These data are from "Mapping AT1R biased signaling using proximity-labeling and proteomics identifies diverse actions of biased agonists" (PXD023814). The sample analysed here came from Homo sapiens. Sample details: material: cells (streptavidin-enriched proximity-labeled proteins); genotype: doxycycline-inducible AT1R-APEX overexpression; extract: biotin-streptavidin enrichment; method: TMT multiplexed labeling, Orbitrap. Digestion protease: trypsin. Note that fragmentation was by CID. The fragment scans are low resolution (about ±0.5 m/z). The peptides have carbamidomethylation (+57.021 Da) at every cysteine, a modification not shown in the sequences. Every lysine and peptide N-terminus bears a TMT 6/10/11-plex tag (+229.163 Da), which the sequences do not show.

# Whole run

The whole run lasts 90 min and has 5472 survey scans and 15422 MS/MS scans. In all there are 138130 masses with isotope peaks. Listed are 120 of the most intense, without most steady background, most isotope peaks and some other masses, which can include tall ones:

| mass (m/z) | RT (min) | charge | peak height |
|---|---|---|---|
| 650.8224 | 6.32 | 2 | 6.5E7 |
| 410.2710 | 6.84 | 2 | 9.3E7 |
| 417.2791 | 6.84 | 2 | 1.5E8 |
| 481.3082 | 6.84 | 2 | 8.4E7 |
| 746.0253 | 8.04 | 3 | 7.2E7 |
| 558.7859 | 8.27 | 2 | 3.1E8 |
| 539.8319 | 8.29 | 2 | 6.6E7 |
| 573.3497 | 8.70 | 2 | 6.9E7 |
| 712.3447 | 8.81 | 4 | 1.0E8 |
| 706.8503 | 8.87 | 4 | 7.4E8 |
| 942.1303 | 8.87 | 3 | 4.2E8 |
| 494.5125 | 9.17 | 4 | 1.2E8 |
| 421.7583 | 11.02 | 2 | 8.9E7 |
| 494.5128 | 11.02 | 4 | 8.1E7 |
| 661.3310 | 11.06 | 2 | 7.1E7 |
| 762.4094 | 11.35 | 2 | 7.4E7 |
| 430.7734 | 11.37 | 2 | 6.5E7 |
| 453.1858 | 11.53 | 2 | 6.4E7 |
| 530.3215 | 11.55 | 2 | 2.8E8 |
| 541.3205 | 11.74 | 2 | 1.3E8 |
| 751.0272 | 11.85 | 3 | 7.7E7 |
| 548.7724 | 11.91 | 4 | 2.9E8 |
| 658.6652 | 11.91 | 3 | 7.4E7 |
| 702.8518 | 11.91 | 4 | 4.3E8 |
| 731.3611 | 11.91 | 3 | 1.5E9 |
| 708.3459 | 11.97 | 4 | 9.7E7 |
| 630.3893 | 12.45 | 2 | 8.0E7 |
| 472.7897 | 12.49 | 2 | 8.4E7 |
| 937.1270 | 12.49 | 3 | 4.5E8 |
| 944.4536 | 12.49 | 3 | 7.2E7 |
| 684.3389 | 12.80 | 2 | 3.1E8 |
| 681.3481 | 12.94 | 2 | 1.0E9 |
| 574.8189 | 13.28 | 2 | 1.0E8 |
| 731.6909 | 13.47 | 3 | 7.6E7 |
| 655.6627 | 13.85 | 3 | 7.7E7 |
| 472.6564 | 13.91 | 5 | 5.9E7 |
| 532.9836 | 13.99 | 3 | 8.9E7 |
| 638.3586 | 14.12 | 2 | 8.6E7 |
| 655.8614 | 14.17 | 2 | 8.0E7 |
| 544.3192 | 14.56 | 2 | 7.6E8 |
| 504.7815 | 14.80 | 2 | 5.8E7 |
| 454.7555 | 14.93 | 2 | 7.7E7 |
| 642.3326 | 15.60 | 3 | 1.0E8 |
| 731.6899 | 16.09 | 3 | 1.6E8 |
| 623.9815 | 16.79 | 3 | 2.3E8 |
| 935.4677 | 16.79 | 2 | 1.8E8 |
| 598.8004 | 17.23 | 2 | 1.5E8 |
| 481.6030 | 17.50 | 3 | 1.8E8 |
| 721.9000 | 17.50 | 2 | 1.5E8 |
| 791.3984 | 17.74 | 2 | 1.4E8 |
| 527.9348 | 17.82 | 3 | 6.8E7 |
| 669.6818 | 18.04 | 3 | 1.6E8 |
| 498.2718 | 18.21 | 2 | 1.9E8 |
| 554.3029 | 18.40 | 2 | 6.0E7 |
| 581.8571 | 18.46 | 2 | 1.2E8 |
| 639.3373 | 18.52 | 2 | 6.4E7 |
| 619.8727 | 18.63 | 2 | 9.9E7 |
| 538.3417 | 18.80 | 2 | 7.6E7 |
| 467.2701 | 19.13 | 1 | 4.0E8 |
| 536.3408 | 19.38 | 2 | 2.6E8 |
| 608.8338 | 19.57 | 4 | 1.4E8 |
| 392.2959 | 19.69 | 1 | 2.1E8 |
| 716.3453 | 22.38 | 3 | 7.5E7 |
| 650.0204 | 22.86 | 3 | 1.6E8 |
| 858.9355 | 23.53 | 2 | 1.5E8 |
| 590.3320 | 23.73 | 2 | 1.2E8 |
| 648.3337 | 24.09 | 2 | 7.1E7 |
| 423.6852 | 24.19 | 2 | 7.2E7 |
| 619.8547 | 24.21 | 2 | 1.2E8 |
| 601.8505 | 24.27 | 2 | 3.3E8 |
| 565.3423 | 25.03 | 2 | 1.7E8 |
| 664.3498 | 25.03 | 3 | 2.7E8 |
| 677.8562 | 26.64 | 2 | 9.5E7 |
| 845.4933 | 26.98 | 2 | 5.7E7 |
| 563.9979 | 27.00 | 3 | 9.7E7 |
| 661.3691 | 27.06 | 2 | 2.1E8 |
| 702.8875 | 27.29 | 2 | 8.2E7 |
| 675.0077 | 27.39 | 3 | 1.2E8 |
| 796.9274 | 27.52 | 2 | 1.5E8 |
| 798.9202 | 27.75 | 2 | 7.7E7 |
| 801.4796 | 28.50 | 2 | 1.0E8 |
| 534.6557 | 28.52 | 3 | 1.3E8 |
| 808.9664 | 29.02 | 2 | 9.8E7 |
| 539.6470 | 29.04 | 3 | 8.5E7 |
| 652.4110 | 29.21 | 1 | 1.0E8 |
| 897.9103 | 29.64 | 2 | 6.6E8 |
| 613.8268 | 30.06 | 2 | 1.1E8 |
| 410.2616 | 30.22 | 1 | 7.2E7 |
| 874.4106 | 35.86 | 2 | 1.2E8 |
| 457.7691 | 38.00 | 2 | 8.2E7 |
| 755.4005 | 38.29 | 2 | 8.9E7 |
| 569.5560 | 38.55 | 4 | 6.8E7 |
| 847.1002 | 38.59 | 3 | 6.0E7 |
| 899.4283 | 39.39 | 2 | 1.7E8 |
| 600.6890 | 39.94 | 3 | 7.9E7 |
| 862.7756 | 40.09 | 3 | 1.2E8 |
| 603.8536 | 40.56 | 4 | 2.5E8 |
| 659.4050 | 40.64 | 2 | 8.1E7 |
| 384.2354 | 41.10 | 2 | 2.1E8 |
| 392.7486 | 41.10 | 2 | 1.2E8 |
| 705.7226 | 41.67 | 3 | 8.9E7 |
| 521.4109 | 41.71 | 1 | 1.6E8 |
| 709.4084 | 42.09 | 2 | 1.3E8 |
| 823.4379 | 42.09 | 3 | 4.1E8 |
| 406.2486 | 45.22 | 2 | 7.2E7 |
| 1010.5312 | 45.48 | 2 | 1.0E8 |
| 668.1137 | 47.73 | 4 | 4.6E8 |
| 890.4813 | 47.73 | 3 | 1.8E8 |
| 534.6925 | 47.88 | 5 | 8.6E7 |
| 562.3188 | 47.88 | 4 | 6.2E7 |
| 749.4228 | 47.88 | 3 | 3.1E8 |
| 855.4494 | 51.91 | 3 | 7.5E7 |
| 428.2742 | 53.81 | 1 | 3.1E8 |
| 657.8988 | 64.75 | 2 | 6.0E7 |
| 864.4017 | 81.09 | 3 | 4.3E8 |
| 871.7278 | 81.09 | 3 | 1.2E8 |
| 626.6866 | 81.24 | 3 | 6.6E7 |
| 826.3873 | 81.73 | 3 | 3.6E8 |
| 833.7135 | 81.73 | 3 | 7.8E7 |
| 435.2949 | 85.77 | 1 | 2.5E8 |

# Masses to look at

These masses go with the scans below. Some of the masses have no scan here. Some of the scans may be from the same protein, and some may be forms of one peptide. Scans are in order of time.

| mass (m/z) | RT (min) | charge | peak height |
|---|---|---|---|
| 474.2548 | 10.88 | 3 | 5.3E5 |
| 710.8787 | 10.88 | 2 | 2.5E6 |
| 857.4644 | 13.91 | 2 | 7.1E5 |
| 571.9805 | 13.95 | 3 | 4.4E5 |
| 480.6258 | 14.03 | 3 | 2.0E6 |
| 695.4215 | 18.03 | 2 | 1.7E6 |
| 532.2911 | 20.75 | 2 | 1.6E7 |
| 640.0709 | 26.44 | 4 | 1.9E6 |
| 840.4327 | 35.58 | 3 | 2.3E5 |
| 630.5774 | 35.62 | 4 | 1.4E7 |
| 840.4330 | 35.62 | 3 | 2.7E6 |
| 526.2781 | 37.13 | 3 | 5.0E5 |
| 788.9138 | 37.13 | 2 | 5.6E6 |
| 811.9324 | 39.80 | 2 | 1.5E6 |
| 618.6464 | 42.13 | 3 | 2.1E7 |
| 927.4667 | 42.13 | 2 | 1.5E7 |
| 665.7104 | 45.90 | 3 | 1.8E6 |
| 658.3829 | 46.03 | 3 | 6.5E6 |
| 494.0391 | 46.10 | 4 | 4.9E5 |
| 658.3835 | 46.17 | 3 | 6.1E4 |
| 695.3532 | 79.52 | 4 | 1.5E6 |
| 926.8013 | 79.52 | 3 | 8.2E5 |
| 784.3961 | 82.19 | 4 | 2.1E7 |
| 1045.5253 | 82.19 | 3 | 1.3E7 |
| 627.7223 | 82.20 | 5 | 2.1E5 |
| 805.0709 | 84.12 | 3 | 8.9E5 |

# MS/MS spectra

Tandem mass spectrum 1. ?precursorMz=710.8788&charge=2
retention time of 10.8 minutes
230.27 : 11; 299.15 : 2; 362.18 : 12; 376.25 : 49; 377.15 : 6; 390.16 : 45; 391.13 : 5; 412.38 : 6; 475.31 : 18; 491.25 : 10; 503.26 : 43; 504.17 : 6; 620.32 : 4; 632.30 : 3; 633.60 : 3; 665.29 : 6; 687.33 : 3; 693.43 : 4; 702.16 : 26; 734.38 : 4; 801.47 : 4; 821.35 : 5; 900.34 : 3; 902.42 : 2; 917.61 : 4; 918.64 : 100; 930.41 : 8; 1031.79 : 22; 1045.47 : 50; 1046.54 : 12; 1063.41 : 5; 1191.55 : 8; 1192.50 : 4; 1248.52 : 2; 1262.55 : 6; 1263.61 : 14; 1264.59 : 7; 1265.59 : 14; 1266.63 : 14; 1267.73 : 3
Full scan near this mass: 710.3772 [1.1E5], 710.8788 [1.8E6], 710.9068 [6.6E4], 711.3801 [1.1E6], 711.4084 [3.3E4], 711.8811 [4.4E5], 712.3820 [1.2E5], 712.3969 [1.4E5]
Suggested sequence: CLPSNEDK
Confidence: 99%
Matched peaks: 362.18 (a1); 376.25 (y1); 377.15 (y1 M+1); 390.16 (b1); 391.13 (b1 M+1); 475.31 (a2); 491.25 (y2); 503.26 (b2); 504.17 (b2 M+1); 620.32 (y3); 687.33 (b4); 702.16 (p-H2O^2+); 734.38 (y4); 801.47 (b5); 821.35 (y5); 902.42 (a6); 918.64 (y6); 930.41 (b6); 1045.47 (b7); 1046.54 (b7 M+1)

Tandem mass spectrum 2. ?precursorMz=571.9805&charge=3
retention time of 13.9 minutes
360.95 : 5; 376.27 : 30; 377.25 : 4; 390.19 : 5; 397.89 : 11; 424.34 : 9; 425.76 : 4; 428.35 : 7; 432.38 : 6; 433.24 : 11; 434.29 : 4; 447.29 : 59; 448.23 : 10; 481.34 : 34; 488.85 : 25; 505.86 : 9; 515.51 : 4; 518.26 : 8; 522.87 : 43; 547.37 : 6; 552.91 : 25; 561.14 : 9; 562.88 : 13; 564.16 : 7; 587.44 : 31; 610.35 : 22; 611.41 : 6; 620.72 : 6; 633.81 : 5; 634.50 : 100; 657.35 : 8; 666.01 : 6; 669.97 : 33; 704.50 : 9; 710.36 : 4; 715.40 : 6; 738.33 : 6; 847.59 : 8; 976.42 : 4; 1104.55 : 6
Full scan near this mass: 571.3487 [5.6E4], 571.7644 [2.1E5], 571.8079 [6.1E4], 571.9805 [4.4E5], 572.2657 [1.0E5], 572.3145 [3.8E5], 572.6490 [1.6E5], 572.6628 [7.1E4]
Suggested sequence: ATGQPYEQYAK
Confidence: 99%
Matched peaks: 376.27 (y1); 377.25 (y1 M+1); 424.34 (b6^2+); 447.29 (y2); 448.23 (y2 M+1); 488.85 (b7^2+); 552.91 (b8^2+); 564.16 (y7^2+); 587.44 (b4); 610.35 (y3); 611.41 (y3 M+1); 634.50 (b9^2+); 669.97 (b10^2+); 738.33 (y4); 847.59 (b6); 976.42 (b7); 1104.55 (b8)

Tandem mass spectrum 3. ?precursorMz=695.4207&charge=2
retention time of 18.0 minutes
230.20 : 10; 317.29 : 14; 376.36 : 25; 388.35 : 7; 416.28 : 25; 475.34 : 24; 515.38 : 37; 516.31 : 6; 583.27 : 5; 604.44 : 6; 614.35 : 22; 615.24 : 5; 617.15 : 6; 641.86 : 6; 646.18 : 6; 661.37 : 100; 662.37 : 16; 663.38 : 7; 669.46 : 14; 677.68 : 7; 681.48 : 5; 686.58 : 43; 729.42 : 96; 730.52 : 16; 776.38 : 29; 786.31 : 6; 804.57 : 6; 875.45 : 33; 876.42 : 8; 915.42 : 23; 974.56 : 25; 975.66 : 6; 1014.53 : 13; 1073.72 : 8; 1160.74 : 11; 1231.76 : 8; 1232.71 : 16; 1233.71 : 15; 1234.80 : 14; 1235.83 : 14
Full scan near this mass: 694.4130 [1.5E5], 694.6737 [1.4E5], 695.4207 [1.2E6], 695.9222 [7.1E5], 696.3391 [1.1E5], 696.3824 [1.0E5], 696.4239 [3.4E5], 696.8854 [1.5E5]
Suggested sequence: SVVVDGEVK
Confidence: 99%
Matched peaks: 317.29 (b1); 376.36 (y1); 388.35 (a2); 416.28 (b2); 475.34 (y2); 515.38 (b3); 516.31 (b3 M+1); 604.44 (y3); 614.35 (b4); 615.24 (b4 M+1); 661.37 (y4); 662.37 (y4 M+1); 686.58 (p-H2O^2+); 729.42 (b5); 730.52 (b5 M+1); 776.38 (y5); 786.31 (b6); 875.45 (y6); 876.42 (y6 M+1); 915.42 (b7); 974.56 (y7); 975.66 (y7 M+1); 1014.53 (b8); 1073.72 (y8)

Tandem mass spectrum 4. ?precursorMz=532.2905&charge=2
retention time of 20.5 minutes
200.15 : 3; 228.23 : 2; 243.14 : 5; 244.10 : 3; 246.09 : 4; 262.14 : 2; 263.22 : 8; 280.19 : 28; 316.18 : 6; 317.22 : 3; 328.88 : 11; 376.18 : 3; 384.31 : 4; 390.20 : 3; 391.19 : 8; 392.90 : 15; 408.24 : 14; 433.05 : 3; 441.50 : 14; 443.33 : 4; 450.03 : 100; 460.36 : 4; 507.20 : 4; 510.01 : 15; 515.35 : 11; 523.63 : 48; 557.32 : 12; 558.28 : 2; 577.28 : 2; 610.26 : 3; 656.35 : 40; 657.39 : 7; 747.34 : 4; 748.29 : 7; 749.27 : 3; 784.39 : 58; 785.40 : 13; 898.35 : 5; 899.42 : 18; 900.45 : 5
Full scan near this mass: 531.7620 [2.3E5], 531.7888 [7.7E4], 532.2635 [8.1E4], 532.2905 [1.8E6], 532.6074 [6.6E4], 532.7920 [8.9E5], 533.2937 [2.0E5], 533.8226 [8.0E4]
Suggested sequence: NVNVQNF
Confidence: 99%
Matched peaks: 262.14 (y2-H2O); 280.19 (y2); 316.18 (a1); 390.20 (y3-H2O); 391.19 (y3-NH3); 408.24 (y3); 443.33 (b2); 507.20 (y4); 523.63 (p-H2O^2+); 557.32 (b3); 558.28 (b3 M+1); 656.35 (b4); 657.39 (b4 M+1); 784.39 (b5); 785.40 (b5 M+1); 898.35 (b6)

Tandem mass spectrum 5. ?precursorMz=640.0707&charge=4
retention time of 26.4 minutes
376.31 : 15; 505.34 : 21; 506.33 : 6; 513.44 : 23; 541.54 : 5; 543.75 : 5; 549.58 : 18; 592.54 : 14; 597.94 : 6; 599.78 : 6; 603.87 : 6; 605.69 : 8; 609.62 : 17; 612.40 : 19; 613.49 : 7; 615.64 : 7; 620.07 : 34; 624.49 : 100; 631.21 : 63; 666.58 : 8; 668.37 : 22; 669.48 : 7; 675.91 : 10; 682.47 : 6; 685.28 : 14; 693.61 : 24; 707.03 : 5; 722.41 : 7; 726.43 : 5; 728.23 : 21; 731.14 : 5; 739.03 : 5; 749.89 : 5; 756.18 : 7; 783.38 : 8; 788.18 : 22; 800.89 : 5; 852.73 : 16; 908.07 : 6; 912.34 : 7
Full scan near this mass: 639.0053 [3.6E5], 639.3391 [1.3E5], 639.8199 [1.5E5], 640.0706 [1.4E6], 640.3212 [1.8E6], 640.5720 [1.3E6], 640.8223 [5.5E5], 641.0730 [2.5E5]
Suggested sequence: VLAVNQENEHLM(ox)EDYEK + a sodium ion in place of a proton (+21.982 Da) (site open)
Confidence: 90%
Matched peaks: 376.31 (y1); 505.34 (y2); 506.33 (y2 M+1); 513.44 (b3); 549.58 (b8^2+); 597.94 (y7^2+); 612.40 (b4); 613.49 (b4 M+1); 666.58 (y8^2+); 668.37 (y3); 669.48 (y3 M+1); 726.43 (b5); 739.03 (b11^2+); 788.18 (y10^2+); 852.73 (y11^2+)

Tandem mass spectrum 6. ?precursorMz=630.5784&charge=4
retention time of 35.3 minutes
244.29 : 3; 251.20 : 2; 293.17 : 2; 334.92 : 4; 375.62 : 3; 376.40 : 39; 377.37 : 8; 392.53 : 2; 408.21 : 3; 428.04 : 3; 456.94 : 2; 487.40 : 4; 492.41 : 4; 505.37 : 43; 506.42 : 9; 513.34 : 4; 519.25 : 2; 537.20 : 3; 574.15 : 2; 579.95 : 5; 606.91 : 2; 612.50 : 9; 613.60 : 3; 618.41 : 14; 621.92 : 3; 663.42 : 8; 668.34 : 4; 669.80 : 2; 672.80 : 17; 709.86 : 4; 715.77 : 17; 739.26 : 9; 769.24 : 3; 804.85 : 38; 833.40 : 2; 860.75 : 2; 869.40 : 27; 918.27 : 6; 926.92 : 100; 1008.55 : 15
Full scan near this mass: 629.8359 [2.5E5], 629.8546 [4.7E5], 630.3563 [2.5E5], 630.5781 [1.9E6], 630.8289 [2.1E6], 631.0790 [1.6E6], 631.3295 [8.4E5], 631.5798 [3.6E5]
Relative to scan 5, the neutral mass is about 37.97 Da lighter. Shared peaks include scan 5's b3, b4, b11^2+, y1, y2 and y3. Shifted by that mass, divided by the ion's charge: scan 5's y10^2+ to 769.24.
Suggested sequence: VLAVNQENEHLMEDYEK
Confidence: 99%
Matched peaks: 334.92 (y3^2+); 376.40 (y1); 377.37 (y1 M+1); 456.94 (y5^2+); 487.40 (y2-H2O); 505.37 (y2); 506.42 (y2 M+1); 513.34 (b3); 612.50 (b4); 613.60 (b4 M+1); 668.34 (y3); 739.26 (b11^2+); 769.24 (y10^2+); 804.85 (b12^2+); 869.40 (b13^2+); 926.92 (b14^2+)

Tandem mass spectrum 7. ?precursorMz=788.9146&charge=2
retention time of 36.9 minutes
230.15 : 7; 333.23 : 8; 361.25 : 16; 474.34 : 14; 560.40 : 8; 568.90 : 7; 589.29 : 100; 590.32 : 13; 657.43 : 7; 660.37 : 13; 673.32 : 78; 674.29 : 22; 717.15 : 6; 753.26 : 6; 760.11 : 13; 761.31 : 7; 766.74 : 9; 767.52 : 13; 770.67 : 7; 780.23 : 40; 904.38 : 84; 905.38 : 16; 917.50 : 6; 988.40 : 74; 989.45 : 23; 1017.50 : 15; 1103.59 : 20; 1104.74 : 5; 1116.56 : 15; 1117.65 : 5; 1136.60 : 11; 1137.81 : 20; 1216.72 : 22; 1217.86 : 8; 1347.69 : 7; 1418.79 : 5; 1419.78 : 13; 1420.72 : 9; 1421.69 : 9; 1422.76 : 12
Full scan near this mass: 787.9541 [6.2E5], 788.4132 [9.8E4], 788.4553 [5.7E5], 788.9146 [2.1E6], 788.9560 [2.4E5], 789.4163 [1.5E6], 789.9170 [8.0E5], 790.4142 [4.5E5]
Suggested sequence: MLDAEDIVNTAR
Confidence: 99%
Matched peaks: 333.23 (a1); 361.25 (b1); 474.34 (b2); 560.40 (y5); 589.29 (b3); 590.32 (b3 M+1); 660.37 (b4); 673.32 (y6); 674.29 (y6 M+1); 780.23 (p-H2O^2+); 904.38 (b6); 905.38 (b6 M+1); 917.50 (y8); 988.40 (y9); 989.45 (y9 M+1); 1017.50 (b7); 1103.59 (y10); 1104.74 (y10 M+1); 1116.56 (b8); 1117.65 (b8 M+1); 1216.72 (y11); 1217.86 (y11 M+1)

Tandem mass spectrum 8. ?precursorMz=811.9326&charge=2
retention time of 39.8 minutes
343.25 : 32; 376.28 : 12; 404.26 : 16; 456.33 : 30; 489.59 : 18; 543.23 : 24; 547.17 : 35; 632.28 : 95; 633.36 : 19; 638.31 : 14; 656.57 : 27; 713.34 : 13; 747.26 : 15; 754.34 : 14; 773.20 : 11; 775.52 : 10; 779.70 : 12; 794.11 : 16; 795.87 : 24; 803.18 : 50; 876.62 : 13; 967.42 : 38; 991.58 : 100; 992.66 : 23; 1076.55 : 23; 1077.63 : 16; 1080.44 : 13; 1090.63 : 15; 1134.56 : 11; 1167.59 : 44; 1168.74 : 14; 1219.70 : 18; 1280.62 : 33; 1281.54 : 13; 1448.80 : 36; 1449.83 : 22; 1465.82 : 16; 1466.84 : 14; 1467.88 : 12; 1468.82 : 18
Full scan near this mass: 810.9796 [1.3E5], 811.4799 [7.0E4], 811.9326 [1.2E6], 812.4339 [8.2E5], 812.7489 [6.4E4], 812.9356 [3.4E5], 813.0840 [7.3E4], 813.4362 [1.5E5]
Suggested sequence: LISLGYDVENDR
Confidence: 99%
Matched peaks: 343.25 (b1); 404.26 (y3); 456.33 (b2); 632.28 (y5); 633.36 (y5 M+1); 638.31 (b4-H2O); 656.57 (b4); 713.34 (b5); 747.26 (y6); 803.18 (p-H2O^2+); 876.62 (b6); 967.42 (y8); 991.58 (b7); 992.66 (b7 M+1); 1080.44 (y9); 1090.63 (b8); 1167.59 (y10); 1168.74 (y10 M+1); 1219.70 (b9); 1280.62 (y11); 1281.54 (y11 M+1); 1448.80 (b11); 1449.83 (b11 M+1)

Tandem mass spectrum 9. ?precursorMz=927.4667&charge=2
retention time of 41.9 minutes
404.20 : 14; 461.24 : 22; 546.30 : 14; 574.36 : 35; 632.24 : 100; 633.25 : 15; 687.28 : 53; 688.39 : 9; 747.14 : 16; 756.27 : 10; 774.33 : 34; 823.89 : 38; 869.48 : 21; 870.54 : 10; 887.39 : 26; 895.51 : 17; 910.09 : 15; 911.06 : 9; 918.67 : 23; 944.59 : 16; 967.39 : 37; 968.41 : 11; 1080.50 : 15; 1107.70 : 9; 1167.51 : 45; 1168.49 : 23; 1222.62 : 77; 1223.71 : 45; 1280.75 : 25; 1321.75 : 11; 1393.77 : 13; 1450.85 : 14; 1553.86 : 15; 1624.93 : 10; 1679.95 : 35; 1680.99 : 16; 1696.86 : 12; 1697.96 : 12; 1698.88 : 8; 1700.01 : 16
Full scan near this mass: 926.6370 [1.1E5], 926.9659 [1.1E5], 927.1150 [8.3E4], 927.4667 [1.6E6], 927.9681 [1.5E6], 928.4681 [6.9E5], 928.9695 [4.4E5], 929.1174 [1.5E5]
Against scan 8, this peptide measures about 231.07 Da heavier. Shared peaks include that scan's y3, y5, y6, y8, y9, y10 and y11. Shifted by that mass: scan 8's b1 to 574.36 (b3 here), b2 to 687.28 (b4 here), b4 to 887.39 (b6 here), b5 to 944.59 (b7 here), b6 to 1107.70 (b8 here).
Suggested sequence: ACLISLGYDVENDR
Confidence: 99%
Matched peaks: 404.20 (y3); 461.24 (b2); 546.30 (a3); 574.36 (b3); 632.24 (y5); 633.25 (y5 M+1); 687.28 (b4); 688.39 (b4 M+1); 747.14 (y6); 756.27 (b5-H2O); 774.33 (b5); 869.48 (b6-H2O); 870.54 (b6-H2O M+1); 887.39 (b6); 918.67 (p-H2O^2+); 944.59 (b7); 967.39 (y8); 968.41 (y8 M+1); 1080.50 (y9); 1107.70 (b8); 1167.51 (y10); 1168.49 (y10 M+1); 1222.62 (b9); 1223.71 (b9 M+1); 1280.75 (y11); 1321.75 (b10); 1393.77 (y12); 1450.85 (b11); 1553.86 (y13); 1679.95 (b13); 1680.99 (b13 M+1)

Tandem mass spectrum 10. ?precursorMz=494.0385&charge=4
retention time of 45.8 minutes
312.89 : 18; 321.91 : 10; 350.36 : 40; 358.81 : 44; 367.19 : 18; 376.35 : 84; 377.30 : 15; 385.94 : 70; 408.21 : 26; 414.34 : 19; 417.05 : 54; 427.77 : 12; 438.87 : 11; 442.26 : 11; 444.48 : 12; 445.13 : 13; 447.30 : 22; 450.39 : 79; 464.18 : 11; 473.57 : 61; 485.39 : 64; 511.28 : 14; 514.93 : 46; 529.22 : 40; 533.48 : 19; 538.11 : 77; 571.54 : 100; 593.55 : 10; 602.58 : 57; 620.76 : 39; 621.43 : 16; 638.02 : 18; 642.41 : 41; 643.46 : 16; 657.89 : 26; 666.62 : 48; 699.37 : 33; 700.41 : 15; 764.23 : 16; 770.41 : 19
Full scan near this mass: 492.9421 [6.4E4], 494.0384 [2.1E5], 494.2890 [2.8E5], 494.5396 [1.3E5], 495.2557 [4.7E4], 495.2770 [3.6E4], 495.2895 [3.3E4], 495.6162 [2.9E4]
Suggested sequence: LVSIGAEEIVDGNAK
Confidence: 99%
Matched peaks: 367.19 (y5^2+); 376.35 (y1); 377.30 (y1 M+1); 414.34 (a2); 442.26 (b2); 447.30 (y2); 450.39 (b7^2+); 473.57 (y7^2+); 511.28 (b3-H2O); 514.93 (b8^2+); 529.22 (b3); 538.11 (y8^2+); 571.54 (b9^2+); 602.58 (y9^2+); 620.76 (b10^2+); 638.02 (y10^2+); 642.41 (b4); 643.46 (b4 M+1); 666.62 (y11^2+); 699.37 (b5); 700.41 (b5 M+1); 770.41 (b6)

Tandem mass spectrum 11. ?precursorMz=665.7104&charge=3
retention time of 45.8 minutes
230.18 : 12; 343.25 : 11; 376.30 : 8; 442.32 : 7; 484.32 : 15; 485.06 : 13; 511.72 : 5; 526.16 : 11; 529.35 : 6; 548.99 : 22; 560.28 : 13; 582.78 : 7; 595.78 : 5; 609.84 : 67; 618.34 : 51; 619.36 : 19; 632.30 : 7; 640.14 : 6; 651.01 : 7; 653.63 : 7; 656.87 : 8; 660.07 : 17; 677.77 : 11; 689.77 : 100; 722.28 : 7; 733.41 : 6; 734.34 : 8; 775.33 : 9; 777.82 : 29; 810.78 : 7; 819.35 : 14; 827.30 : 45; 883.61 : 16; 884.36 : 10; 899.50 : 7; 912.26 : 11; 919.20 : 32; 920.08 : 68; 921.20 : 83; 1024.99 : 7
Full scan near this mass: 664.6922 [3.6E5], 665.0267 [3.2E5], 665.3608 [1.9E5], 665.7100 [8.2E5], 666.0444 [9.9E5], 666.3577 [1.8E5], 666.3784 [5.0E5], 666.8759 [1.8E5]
Suggested sequence: no reliable match

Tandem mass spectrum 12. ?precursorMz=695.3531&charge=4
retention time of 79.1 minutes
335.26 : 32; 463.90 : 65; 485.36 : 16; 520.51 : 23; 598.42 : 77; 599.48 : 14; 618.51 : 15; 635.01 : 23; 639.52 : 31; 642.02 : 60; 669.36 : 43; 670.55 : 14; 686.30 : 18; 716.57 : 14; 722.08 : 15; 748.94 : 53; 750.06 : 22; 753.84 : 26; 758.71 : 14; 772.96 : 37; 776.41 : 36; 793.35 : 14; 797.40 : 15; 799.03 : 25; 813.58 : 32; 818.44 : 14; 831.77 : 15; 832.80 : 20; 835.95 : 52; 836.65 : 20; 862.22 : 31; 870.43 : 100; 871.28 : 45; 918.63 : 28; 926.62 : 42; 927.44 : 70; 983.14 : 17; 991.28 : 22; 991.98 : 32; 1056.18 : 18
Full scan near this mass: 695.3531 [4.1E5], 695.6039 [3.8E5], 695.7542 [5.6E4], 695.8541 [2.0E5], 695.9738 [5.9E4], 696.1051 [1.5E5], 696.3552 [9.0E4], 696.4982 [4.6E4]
Suggested sequence: IAAIAQELNELDYYDSHNVNTR
Confidence: 90%
Matched peaks: 485.36 (b3); 520.51 (b8^2+); 598.42 (b4); 599.48 (b4 M+1); 618.51 (y15^3+); 635.01 (y10^2+); 669.36 (b5); 670.55 (b5 M+1); 748.94 (y12^2+); 797.40 (b6); 813.58 (y13^2+); 870.43 (y14^2+); 926.62 (b7); 991.28 (y16^2+)

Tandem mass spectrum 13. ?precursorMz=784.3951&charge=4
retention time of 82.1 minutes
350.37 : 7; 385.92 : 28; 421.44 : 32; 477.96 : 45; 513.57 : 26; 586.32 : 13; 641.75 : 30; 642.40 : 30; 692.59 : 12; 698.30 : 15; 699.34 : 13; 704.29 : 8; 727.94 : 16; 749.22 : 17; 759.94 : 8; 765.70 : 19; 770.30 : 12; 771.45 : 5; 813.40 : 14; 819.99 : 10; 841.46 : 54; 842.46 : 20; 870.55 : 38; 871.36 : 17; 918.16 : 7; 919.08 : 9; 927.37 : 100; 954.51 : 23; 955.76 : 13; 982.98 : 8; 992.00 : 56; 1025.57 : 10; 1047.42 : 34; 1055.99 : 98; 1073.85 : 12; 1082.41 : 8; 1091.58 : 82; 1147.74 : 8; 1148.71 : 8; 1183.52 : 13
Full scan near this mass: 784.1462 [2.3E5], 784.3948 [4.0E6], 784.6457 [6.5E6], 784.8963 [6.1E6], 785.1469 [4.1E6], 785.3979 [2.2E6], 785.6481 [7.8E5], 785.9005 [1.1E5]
Against scan 12, this peptide measures about 356.17 Da heavier. Shared peaks include scan 12's y12^2+ and y14^2+. Shifted by that mass: scan 12's b3 to 841.46 (b6 here), b4 to 954.51 (b7 here), b5 to 1025.57 (b8 here).
Suggested sequence: VEQIAAIAQELNELDYYDSHNVNTR
Confidence: 90%
Matched peaks: 350.37 (b4^2+); 385.92 (b5^2+); 421.44 (b6^2+); 477.96 (b7^2+); 586.32 (b3); 692.59 (y11^2+); 704.29 (y17^3+); 727.94 (y18^3+); 749.22 (y12^2+); 765.70 (y19^3+); 770.30 (b5); 771.45 (b5 M+1); 813.40 (y13^2+ or a6); 819.99 (b13^2+); 841.46 (b6); 842.46 (b6 M+1); 870.55 (y14^2+); 918.16 (y15-H2O^2+); 927.37 (y15^2+); 954.51 (b7); 1025.57 (b8); 1147.74 (y19^2+); 1183.52 (y20^2+)

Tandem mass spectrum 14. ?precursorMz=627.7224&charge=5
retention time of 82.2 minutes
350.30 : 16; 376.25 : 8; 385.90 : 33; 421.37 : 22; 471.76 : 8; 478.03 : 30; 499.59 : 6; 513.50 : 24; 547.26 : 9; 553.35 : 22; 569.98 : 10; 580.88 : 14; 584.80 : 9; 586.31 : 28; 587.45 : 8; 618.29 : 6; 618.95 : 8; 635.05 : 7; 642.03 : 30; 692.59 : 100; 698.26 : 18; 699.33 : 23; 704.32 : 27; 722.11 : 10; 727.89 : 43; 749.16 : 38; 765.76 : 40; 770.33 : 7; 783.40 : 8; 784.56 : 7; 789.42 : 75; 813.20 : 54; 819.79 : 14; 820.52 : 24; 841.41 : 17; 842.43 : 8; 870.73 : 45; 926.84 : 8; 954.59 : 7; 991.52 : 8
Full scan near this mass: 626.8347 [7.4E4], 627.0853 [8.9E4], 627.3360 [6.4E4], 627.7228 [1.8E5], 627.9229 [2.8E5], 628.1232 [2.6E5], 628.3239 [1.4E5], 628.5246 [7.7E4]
Same neutral mass as scan 13, at another charge and at about the same time. Recurring here: scan 13's b6^2+, b7, b13^2+, y11^2+, y12^2+, y14^2+, y18^3+ and y19^3+.
Suggested sequence: VEQIAAIAQELNELDYYDSHNVNTR
Confidence: 90%
Matched peaks: 350.30 (b4^2+); 385.90 (b5^2+); 421.37 (b6^2+); 471.76 (y8^2+); 499.59 (y12^3+); 553.35 (y9^2+); 580.88 (y14^3+); 586.31 (b3); 587.45 (b3 M+1); 618.29 (y15^3+); 635.05 (y10^2+); 642.03 (b10^2+); 692.59 (y11^2+); 699.33 (b4); 727.89 (y18^3+); 749.16 (y12^2+); 765.76 (y19^3+); 770.33 (b5); 789.42 (y20^3+); 813.20 (y13^2+); 819.79 (b13^2+); 841.41 (b6); 842.43 (b6 M+1); 870.73 (y14^2+); 926.84 (y15^2+); 954.59 (b7); 991.52 (y16^2+)

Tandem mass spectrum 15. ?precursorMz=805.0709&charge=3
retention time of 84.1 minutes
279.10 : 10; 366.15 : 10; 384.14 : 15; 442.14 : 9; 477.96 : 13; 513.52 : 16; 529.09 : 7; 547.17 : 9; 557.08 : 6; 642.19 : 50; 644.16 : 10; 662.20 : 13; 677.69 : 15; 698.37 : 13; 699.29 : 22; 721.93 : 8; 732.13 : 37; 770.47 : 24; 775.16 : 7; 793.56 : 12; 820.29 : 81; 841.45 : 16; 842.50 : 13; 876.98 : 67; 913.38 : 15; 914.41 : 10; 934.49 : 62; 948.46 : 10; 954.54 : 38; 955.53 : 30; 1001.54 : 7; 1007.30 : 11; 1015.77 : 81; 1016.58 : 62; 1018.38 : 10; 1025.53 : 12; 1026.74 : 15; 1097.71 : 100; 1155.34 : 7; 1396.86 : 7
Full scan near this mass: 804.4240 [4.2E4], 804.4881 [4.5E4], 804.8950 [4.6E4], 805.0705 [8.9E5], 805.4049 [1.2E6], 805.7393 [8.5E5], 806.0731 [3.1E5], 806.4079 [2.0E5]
Relative to scan 13, this peptide measures about 721.36 Da lighter. Recurring here: scan 13's b5, b6, b7, b7^2+, b8 and b13^2+.
Suggested sequence: VEQIAAIAQELNELDYYDS
Confidence: 99%
Matched peaks: 366.15 (y3-H2O); 384.14 (y3); 477.96 (b7^2+); 513.52 (b8^2+); 529.09 (y4-H2O); 547.17 (y4); 557.08 (y9-H2O^2+); 642.19 (b10^2+); 644.16 (y5-H2O); 662.20 (y5); 698.37 (b11^2+); 699.29 (b4); 770.47 (b5); 775.16 (y6); 820.29 (b13^2+); 841.45 (b6); 876.98 (b14^2+); 934.49 (b15^2+); 954.54 (b7); 1015.77 (b16^2+); 1018.38 (y8); 1025.53 (b8)

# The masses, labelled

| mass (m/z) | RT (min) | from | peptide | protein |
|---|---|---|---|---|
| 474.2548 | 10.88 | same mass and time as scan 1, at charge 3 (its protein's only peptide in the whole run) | CLPSNEDK | FBXO17 (rests on one peptide) |
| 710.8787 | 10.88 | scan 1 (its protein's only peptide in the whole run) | CLPSNEDK | FBXO17 (rests on one peptide) |
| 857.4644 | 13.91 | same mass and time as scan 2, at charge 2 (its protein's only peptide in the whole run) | ATGQPYEQYAK | DNAJC6 (rests on one peptide) |
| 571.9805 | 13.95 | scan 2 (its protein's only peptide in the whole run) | ATGQPYEQYAK | DNAJC6 (rests on one peptide) |
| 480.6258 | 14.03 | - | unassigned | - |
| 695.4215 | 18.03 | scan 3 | SVVVDGEVK | PIK3R1 |
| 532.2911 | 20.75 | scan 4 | NVNVQNF | ACTN4 (or a close relative) |
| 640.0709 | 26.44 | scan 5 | VLAVNQENEHLM(ox)EDYEK, carrying a sodium ion in place of a proton (+21.982 Da) at an undetermined site | ACTN4 |
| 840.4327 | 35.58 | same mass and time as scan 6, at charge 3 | VLAVNQENEHLMEDYEK | ACTN4 |
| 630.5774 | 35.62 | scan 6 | VLAVNQENEHLMEDYEK | ACTN4 |
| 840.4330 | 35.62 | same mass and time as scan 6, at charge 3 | VLAVNQENEHLMEDYEK | ACTN4 |
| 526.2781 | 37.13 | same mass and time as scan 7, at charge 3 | MLDAEDIVNTAR | ACTN4 |
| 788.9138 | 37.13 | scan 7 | MLDAEDIVNTAR | ACTN4 |
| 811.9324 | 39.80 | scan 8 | LISLGYDVENDR | ACTN4 |
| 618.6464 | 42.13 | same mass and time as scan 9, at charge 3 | ACLISLGYDVENDR | ACTN4 |
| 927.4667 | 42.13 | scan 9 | ACLISLGYDVENDR | ACTN4 |
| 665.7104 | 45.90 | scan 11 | unassigned | - |
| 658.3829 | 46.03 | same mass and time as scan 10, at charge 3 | LVSIGAEEIVDGNAK | ACTN4 |
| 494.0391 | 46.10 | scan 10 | LVSIGAEEIVDGNAK | ACTN4 |
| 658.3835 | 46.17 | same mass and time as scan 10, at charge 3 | LVSIGAEEIVDGNAK | ACTN4 |
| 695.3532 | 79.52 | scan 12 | IAAIAQELNELDYYDSHNVNTR | ACTN4 |
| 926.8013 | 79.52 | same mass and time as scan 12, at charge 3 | IAAIAQELNELDYYDSHNVNTR | ACTN4 |
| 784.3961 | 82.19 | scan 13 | VEQIAAIAQELNELDYYDSHNVNTR | ACTN4 |
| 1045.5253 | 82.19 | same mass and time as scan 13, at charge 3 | VEQIAAIAQELNELDYYDSHNVNTR | ACTN4 |
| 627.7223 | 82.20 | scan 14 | VEQIAAIAQELNELDYYDSHNVNTR | ACTN4 |
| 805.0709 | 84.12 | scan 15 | VEQIAAIAQELNELDYYDS | ACTN4 (or a close relative) |

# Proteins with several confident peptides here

- Scans 4, 5, 6, 7, 8, 9, 10, 12, 13, 14 and 15: 9 peptides of Alpha-actinin-4 (ACTN4, O43707). These scans cover residues 126-140, 182-188, 240-251, 284-300, 470-494 and 792-805 of its 911 residues. 2 of the peptides could also come from a close relative.